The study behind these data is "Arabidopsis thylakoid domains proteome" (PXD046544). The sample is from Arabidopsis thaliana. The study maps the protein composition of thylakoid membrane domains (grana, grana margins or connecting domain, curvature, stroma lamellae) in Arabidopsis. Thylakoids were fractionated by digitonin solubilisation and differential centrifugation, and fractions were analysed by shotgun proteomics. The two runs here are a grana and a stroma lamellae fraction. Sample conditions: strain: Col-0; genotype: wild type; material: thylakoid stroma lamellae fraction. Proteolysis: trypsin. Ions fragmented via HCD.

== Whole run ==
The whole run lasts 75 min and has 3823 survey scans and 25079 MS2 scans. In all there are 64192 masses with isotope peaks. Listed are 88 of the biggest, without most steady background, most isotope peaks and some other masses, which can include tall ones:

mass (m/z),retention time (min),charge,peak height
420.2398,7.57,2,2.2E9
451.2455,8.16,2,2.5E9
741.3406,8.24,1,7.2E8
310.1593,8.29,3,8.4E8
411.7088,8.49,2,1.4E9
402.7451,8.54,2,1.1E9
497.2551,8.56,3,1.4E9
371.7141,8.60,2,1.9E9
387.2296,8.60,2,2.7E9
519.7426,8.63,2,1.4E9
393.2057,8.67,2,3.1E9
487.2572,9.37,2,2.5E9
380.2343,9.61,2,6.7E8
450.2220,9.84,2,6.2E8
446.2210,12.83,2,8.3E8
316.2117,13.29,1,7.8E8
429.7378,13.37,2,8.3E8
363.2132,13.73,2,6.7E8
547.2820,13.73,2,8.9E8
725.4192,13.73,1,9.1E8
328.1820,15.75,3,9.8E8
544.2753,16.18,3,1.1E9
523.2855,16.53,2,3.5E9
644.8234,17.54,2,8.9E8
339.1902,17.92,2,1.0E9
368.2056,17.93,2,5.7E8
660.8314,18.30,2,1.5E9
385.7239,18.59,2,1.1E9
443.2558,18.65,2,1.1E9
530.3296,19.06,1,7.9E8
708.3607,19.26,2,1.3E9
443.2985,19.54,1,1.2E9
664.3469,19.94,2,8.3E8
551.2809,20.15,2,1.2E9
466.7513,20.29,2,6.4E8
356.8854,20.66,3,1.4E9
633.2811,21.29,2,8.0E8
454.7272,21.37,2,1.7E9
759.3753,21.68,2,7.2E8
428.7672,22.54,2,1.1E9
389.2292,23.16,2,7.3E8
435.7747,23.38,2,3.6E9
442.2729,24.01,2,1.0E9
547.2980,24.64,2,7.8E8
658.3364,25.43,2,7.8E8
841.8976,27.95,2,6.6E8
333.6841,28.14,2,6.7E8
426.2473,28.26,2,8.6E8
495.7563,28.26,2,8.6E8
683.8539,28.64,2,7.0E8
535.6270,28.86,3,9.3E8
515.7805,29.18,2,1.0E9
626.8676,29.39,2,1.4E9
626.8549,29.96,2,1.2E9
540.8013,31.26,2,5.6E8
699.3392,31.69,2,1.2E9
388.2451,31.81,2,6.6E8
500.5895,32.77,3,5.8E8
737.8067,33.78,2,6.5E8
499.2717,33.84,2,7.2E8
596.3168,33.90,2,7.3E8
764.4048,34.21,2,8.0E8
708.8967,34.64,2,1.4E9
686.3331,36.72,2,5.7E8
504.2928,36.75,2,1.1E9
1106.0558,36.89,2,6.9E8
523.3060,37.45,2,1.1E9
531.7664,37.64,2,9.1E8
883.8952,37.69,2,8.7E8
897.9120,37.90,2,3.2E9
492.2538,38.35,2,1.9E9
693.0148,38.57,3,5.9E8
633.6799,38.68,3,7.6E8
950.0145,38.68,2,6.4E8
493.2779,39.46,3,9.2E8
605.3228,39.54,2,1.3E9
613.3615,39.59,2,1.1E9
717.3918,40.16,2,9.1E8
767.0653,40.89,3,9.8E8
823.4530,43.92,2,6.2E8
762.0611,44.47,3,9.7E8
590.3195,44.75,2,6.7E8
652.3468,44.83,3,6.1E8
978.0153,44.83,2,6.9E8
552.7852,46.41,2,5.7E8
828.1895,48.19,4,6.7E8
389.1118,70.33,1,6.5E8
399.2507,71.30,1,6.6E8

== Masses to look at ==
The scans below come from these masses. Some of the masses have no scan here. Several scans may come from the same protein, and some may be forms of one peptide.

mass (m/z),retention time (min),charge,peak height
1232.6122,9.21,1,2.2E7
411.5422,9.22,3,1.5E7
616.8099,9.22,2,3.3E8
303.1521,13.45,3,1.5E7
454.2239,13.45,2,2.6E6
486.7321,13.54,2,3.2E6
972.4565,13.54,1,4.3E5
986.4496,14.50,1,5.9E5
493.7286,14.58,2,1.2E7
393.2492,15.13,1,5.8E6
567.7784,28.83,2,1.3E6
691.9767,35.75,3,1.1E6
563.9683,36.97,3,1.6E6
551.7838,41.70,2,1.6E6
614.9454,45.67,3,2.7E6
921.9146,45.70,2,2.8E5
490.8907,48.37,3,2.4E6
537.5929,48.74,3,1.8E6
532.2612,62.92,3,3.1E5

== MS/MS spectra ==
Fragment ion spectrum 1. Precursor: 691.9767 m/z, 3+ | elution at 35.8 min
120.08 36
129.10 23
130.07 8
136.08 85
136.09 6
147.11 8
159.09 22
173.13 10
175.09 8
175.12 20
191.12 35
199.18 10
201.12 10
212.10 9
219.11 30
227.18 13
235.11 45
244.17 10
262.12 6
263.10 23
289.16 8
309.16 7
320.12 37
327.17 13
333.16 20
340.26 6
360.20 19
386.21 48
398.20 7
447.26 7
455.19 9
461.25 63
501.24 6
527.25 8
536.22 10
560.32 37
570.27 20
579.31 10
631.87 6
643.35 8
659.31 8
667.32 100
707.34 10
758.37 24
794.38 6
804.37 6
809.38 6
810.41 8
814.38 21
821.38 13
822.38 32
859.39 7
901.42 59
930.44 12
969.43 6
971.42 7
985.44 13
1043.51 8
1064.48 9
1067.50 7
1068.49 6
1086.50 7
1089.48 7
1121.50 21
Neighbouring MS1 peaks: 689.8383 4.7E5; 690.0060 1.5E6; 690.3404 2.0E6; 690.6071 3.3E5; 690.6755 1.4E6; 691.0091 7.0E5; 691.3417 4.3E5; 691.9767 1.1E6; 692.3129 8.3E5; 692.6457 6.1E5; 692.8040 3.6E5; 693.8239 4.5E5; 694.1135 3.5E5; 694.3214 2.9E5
Peptide: AFNPTQAEETYS(+27.99)M(+15.99)VTANR
Match confidence: 90%
Source protein: Photosystem II D2 protein (psbD, P56761)
Peak labels: F immonium 120.08, Y immonium 136.08, y1 175.12, a2 191.12, b2 219.11, y2 289.16, internal-PTQ-H2O 309.16, internal-PTQ 327.17, b3 333.16, y3 360.20, internal-PTQA 398.20, y4 461.25, internal-PTQAE 527.25, y5 560.32, y6-CH4SO 643.35, b6 659.31, y7-H2O 804.37, y7 822.38, b8 859.39, y8 985.44, y9-H2O 1068.49, y9 1086.50, b10 1089.48

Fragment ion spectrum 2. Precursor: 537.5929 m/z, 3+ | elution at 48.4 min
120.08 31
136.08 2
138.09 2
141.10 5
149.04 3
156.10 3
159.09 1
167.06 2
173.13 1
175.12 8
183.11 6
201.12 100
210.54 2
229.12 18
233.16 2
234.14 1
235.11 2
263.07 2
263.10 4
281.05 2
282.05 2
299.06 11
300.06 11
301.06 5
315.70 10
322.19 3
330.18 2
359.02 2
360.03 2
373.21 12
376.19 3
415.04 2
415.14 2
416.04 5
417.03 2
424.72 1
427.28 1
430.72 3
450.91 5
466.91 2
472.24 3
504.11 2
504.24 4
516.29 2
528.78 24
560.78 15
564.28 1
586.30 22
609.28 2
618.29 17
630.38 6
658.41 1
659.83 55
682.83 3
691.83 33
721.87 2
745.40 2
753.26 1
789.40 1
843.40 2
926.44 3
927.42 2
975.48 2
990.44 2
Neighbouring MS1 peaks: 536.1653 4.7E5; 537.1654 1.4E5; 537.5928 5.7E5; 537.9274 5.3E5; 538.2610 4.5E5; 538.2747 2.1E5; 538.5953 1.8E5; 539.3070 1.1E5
Peptide: DLFDIM(+15.99)DDWLRR
Match confidence: 99%
Source protein: Photosystem II D2 protein (psbD, P56761)
Peak labels: F immonium 120.08, W immonium 159.09, y1 175.12, a2 201.12, b2 229.12, internal-FD-CO 235.11, internal-FD 263.10, y4++ 315.70, y5++ 373.21, b3 376.19, y3-NH3 427.28, y6++ 430.72, y7-CH4SO++ 472.24, y7++ 504.24, y8-CH4SO++ 528.78, y8++ 560.78, y9-CH4SO++ 586.30, y9-H2O++ 609.28, y9++ 618.29, y4 630.38, y10-CH4SO++ 659.83, y10-H2O++ 682.83, y10++ 691.83, y5 745.40, y7-NH3 990.44

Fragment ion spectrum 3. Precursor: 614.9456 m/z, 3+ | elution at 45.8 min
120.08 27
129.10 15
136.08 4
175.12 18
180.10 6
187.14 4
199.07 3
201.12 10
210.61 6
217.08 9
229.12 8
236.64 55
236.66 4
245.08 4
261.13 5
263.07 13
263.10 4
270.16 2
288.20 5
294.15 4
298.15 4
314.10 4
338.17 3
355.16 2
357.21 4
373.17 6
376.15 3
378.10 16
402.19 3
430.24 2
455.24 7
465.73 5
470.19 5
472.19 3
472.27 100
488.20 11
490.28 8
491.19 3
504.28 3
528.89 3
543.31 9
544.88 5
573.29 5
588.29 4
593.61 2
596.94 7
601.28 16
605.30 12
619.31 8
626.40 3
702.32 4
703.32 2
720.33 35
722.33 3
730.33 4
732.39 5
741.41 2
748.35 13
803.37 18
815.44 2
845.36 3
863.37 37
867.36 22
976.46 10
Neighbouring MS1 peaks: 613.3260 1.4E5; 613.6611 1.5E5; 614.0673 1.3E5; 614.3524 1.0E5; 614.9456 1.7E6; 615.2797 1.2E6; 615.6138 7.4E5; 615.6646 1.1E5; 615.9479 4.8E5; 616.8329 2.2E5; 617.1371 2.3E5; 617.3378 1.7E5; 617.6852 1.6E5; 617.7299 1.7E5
Peptide: DEKDLFDIM(+15.99)DDW(+15.99)LR
Match confidence: 90%
Source protein: Photosystem II D2 protein (psbD, P56761)
Peak labels: F immonium 120.08, y1 175.12, internal-DL-CO 201.12, a2 217.08, internal-DL 229.12, b2 245.08, internal-IM(+15.99) 261.13, internal-M(+15.99)D 263.07, y2 288.20, y4-H2O++ 294.15, b3-H2O 355.16, internal-KDL 357.21, b3 373.17, internal-M(+15.99)DD 378.10, b4-H2O 470.19, y3-H2O 472.27, b4 488.20, y3 490.28, internal-KDLF 504.28, a5 573.29, b5 601.28, y4 605.30, y5-H2O 702.32, y5 720.33, b6-H2O 730.33, b6 748.35, y6-CH4SO 803.37, b7-H2O 845.36, b7 863.37, y6 867.36, b8 976.46

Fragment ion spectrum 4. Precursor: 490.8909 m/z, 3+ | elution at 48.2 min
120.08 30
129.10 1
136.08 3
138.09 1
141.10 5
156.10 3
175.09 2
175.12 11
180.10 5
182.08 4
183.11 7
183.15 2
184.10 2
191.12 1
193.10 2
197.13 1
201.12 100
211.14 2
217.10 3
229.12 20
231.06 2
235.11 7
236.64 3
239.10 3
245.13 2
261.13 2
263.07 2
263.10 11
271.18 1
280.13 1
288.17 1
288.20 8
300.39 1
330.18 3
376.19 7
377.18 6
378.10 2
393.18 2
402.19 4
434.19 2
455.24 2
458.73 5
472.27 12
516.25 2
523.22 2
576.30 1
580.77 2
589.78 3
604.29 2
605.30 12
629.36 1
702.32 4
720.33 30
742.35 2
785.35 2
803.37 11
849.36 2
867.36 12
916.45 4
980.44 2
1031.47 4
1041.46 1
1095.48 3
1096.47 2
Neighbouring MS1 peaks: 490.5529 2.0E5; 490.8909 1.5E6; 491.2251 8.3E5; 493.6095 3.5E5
Against scan 2, this peptide measures about 140.11 Da lighter. Shared peaks include that scan's b2 and y1. Shifted by that mass, divided by the ion's charge: scan 2's y5 to 605.30 (y4 here), y7++ to 434.19 (y6++ here).
Peptide: DLFDIM(+15.99)DDW(+15.99)LR
Match confidence: 75%
Source protein: Photosystem II D2 protein (psbD, P56761), if the peptide is right
Peak labels: F immonium 120.08, y1 175.12, a2 201.12, b2 229.12, internal-DD 231.06, internal-FD-CO 235.11, internal-IM(+15.99) 261.13, internal-M(+15.99)D 263.07, internal-FD 263.10, y2-NH3 271.18, y2 288.20, internal-M(+15.99)DD 378.10, y6-CH4SO++ 402.19, y6++ 434.19, y3-H2O 472.27, internal-FDIM(+15.99) 523.22, a5 576.30, b5 604.29, y4 605.30, y5-H2O 702.32, y5 720.33, y6-CH4SO 803.37, y6-H2O 849.36, y6 867.36, y7-CH4SO 916.45, y7 980.44, y8 1095.48

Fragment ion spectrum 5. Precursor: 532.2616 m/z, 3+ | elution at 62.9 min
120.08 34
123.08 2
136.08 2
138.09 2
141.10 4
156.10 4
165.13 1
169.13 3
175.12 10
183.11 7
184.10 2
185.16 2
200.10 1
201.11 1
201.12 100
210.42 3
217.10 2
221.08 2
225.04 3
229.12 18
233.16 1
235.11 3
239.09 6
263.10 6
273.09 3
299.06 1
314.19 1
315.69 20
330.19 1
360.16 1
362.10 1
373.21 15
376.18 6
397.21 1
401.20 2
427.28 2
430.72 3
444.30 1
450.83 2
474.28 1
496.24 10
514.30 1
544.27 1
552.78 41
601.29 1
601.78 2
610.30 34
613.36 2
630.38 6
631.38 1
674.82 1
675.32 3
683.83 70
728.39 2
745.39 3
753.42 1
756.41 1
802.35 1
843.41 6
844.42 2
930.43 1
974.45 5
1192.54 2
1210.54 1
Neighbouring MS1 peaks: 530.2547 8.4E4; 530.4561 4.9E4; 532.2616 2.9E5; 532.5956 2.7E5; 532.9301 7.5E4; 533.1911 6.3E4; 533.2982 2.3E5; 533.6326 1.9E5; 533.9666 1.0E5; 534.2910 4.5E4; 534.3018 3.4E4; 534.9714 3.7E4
Relative to scan 2, this peptide measures about 15.99 Da lighter. Shared peaks include scan 2's b2, b3, y1, y4, y4++, y5++ and y6++. Moved by the same mass, divided by the ion's charge: that scan's y7++ to 496.24, y8++ to 552.78, y9++ to 610.30, y10++ to 683.83.
Peptide: DLFDIMDDWLRR
Match confidence: 99%
Source protein: Photosystem II D2 protein (psbD, P56761)
Peak labels: F immonium 120.08, y1 175.12, a2 201.12, b2 229.12, internal-FD-CO 235.11, internal-FD 263.10, y2-NH3 314.19, y4++ 315.69, internal-DIM 360.16, internal-MDD 362.10, y5++ 373.21, b3 376.18, y3-NH3 427.28, y6++ 430.72, y3 444.30, y7++ 496.24, y8-NH3++ 544.27, y8++ 552.78, y9-H2O++ 601.29, y9-NH3++ 601.78, y9++ 610.30, y4-NH3 613.36, y4 630.38, y10-H2O++ 674.82, y10-NH3++ 675.32, y10++ 683.83, y5-NH3 728.39, y6-NH3 843.41, y7-NH3 974.45

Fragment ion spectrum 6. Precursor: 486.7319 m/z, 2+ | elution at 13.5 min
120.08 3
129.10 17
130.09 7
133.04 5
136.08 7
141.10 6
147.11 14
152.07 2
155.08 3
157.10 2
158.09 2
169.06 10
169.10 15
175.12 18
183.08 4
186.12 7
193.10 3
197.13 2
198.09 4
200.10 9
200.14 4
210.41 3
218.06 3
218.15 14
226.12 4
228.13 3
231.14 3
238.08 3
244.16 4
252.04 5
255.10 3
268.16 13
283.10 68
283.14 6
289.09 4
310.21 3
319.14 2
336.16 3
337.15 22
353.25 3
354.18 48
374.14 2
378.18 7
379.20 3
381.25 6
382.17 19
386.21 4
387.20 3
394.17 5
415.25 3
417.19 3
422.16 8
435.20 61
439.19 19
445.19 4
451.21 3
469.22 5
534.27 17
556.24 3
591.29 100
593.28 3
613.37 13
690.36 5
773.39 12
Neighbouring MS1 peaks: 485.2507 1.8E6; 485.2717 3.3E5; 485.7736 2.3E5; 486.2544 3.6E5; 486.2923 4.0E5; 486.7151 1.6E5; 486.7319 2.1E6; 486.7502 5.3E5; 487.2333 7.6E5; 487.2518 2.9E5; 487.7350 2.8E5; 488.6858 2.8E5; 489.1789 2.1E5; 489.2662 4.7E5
Peptide: (-17.03)-QGNVGVGC(+57.02)AK
Match confidence: 99%
Source protein: Small ribosomal subunit protein uS5c (rps5, P93014)
Peak labels: y1-H2O 129.10, y1-NH3 130.09, C(cam) immonium 133.04, y1 147.11, internal-VG 157.10, b2 169.06, y2-H2O 200.14, y2 218.15, b3 283.10, a4 354.18, y3 378.18, b4 382.17, y4-H2O 417.19, b5-NH3 422.16, y4 435.20, b5 439.19, y5 534.27, y6 591.29, y7 690.36

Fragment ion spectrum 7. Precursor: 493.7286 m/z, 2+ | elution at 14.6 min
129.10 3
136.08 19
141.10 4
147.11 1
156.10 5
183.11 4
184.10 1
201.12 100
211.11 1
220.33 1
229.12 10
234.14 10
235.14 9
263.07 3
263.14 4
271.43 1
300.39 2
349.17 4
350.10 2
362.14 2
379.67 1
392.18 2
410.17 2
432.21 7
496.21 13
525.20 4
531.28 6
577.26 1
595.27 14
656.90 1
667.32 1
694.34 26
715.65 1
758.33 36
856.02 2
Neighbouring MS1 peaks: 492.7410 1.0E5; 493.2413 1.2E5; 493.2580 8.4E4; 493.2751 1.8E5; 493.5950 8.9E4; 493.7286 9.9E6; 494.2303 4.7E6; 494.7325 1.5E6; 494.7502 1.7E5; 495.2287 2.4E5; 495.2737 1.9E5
Peptide: DIYVM(+15.99)DSK
Match confidence: 99%
Source protein: Small ribosomal subunit protein uS5c (rps5, P93014)
Peak labels: y1-H2O 129.10, Y immonium 136.08, y1 147.11, a2 201.12, b2-H2O 211.11, b2 229.12, y2 234.14, internal-YV-CO 235.14, internal-M(+15.99)D 263.07, internal-YV 263.14, y3 349.17, internal-M(+15.99)DS 350.10, internal-VM(+15.99)D 362.14, y6++ 379.67, b3 392.18, internal-YVM(+15.99) 410.17, y4-CH4SO 432.21, y4 496.21, internal-YVM(+15.99)D 525.20, y5-CH4SO 531.28, y5-H2O 577.26, y5 595.27, y6-CH4SO 694.34, y6 758.33

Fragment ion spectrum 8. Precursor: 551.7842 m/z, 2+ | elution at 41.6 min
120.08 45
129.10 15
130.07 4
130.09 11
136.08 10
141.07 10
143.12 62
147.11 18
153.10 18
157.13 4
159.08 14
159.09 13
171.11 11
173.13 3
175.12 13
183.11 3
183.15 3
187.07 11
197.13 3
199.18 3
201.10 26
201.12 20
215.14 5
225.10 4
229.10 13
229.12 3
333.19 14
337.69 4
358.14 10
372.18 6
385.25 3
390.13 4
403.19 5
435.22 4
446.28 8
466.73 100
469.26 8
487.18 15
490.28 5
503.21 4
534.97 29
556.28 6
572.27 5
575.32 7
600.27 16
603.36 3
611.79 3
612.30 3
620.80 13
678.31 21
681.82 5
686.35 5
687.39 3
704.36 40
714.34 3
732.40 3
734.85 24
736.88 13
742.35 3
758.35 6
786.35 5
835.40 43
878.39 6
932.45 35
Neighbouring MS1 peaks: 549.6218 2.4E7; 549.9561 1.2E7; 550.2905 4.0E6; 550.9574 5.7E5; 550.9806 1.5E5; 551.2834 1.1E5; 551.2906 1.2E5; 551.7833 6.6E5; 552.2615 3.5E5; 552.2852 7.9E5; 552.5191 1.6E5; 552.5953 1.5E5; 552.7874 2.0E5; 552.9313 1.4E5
Peptide: GIPMEELWK
Match confidence: 99%
Source protein: Small ribosomal subunit protein uS5c (rps5, P93014)
Peak labels: y1-H2O 129.10, y1-NH3 130.09, a2 143.12, y1 147.11, b2-H2O 153.10, W immonium 159.09, b2 171.11, internal-PM-CO 201.10, internal-PM 229.10, y2 333.19, internal-PME 358.14, internal-EEL 372.18, internal-MEE 390.13, y3 446.28, y7++ 466.73, internal-PMEE 487.18, internal-MEEL 503.21, y4 575.32, internal-PMEEL 600.27, y5-H2O 686.35, y5 704.36, internal-PMEELW 786.35, y6 835.40, y7 932.45

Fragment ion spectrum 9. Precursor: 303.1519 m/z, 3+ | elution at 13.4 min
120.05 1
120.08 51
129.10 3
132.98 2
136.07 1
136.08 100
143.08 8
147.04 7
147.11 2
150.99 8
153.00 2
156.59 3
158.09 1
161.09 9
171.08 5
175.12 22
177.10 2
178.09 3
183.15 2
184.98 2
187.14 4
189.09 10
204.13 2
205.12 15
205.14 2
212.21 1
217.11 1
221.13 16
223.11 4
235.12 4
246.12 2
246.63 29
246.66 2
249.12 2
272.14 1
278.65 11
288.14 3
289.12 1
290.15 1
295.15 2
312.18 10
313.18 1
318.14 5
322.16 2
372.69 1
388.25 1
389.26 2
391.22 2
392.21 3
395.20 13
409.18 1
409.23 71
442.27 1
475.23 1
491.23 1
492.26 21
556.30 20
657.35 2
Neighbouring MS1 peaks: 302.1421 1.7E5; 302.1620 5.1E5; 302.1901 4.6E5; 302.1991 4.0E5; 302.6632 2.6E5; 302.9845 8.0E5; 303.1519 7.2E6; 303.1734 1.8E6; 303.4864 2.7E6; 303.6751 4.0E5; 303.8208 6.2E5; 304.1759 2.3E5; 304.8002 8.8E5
Peptide: YSTFPHR
Match confidence: 99%
Source protein: Small ribosomal subunit protein uS5c (rps5, P93014)
Peak labels: F immonium 120.08, Y immonium 136.08, y2++ 156.59, y1-NH3 158.09, internal-ST-CO 161.09, internal-ST-H2O 171.08, y1 175.12, internal-ST 189.09, y3++ 205.12, internal-TF-CO 221.13, a2 223.11, internal-PH 235.12, internal-TF 249.12, y4++ 278.65, y2-NH3 295.15, y2 312.18, y6++ 372.69, y3-H2O 391.22, y3-NH3 392.21, y3 409.23, y4 556.30, y5 657.35

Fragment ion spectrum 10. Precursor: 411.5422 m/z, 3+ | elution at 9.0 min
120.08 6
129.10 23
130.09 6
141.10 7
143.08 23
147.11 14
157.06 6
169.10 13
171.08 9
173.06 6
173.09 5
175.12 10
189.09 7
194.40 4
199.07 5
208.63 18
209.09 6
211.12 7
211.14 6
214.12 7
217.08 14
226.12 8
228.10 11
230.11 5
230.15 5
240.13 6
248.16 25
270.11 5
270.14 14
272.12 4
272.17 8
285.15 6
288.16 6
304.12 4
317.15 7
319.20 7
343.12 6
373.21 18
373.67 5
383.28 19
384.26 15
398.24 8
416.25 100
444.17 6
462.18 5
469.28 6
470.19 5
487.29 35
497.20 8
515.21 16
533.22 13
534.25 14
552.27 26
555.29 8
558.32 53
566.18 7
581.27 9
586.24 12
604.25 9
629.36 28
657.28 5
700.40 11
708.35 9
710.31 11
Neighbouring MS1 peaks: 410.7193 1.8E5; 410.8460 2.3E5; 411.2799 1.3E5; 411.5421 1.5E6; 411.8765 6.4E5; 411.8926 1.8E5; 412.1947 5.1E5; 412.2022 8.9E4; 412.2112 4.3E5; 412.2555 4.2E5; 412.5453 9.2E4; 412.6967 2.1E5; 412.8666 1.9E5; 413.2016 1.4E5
Peptide: TDSSAAAAAAPATK
Match confidence: 99%
Source protein: Photosystem I reaction center subunit II-1, chloroplastic (psaD1, Q9S7H1)
Peak labels: y1-H2O 129.10, y1-NH3 130.09, internal-AP-CO 141.10, internal-AA 143.08, y1 147.11, internal-AP 169.10, internal-AT 173.09, a2 189.09, b2-H2O 199.07, y4++ 208.63, internal-AAA 214.12, b2 217.08, internal-SAA 230.11, y2-H2O 230.15, internal-AAP 240.13, y2 248.16, internal-PAT 270.14, internal-AAAA 285.15, b3 304.12, internal-SSAA 317.15, y3 319.20, y4-H2O 398.24, y4 416.25, b5-H2O 444.17, b5 462.18, y5-H2O 469.28, y5 487.29, b6-H2O 515.21, b6 533.22, y6 558.32, b7-H2O 586.24, b7 604.25, y7 629.36, b8-H2O 657.28, y8 700.40

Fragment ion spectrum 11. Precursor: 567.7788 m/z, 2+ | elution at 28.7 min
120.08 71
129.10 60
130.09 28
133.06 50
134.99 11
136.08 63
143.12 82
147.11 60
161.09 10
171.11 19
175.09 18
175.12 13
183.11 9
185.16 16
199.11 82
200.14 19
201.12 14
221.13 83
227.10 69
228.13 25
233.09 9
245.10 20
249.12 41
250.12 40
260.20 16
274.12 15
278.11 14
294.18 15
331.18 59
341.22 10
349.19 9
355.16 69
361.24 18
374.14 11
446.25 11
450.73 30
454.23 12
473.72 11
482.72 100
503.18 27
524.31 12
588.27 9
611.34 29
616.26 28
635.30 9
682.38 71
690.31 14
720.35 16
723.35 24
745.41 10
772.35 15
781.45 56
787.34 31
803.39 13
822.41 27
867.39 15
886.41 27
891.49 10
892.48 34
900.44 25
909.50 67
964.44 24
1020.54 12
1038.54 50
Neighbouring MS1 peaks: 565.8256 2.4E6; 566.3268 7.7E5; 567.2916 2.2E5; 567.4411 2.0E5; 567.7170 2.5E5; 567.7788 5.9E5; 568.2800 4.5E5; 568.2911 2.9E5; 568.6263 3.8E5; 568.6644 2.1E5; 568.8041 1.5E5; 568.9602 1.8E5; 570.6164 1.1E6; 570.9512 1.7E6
Against scan 8, the neutral mass is about 31.99 Da heavier. The peaks in common include that scan's b2 and y1. Moved by the same mass, divided by the ion's charge: scan 8's y6 to 867.39, y7 to 964.44, y7++ to 482.72.
Peptide: GIPM(+15.99)EELW(+15.99)K
Match confidence: 90%
Source protein: Small ribosomal subunit protein uS5c (rps5, P93014)
Peak labels: y1-H2O 129.10, y1-NH3 130.09, a2 143.12, y1 147.11, b2 171.11, y2-H2O 331.18, y2 349.19, y7-CH4SO++ 450.73, y7-H2O++ 473.72, y7++ 482.72, y5 720.35, y6-CH4SO 803.39, y6 867.39, y7-CH4SO 900.44, y7 964.44

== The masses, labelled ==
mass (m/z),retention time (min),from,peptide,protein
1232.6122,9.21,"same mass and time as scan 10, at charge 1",TDSSAAAAAAPATK,psaD1
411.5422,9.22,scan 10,TDSSAAAAAAPATK,psaD1
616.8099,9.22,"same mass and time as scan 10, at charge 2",TDSSAAAAAAPATK,psaD1
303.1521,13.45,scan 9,YSTFPHR,rps5
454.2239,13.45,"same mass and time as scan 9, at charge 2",YSTFPHR,rps5
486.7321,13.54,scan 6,(-17.03)-QGNVGVGC(+57.02)AK,rps5
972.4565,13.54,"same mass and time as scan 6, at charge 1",(-17.03)-QGNVGVGC(+57.02)AK,rps5
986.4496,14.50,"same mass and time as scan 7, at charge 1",DIYVM(+15.99)DSK,rps5
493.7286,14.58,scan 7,DIYVM(+15.99)DSK,rps5
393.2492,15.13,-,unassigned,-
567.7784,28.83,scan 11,GIPM(+15.99)EELW(+15.99)K,rps5
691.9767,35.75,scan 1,AFNPTQAEETYS(+27.99)M(+15.99)VTANR,psbD
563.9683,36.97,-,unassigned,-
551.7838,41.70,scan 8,GIPMEELWK,rps5
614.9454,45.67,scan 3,DEKDLFDIM(+15.99)DDW(+15.99)LR,psbD
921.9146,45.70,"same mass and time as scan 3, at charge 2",DEKDLFDIM(+15.99)DDW(+15.99)LR,psbD
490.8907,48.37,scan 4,DLFDIM(+15.99)DDW(+15.99)LR (uncertain),"psbD, if the peptide is right"
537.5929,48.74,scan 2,DLFDIM(+15.99)DDWLRR,psbD
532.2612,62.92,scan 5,DLFDIMDDWLRR,psbD

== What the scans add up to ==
- Scans 1, 2, 3 and 5: 3 peptides of Photosystem II D2 protein (psbD, P56761). These scans cover residues 11-25 and 235-252 of its 353 residues. Scan 4 may belong here too.
- Scans 6, 7, 8, 9 and 11: 4 peptides of Small ribosomal subunit protein uS5c (rps5, P93014). These scans cover residues 120-127, 179-188, 215-221 and 295-303 of its 303 residues.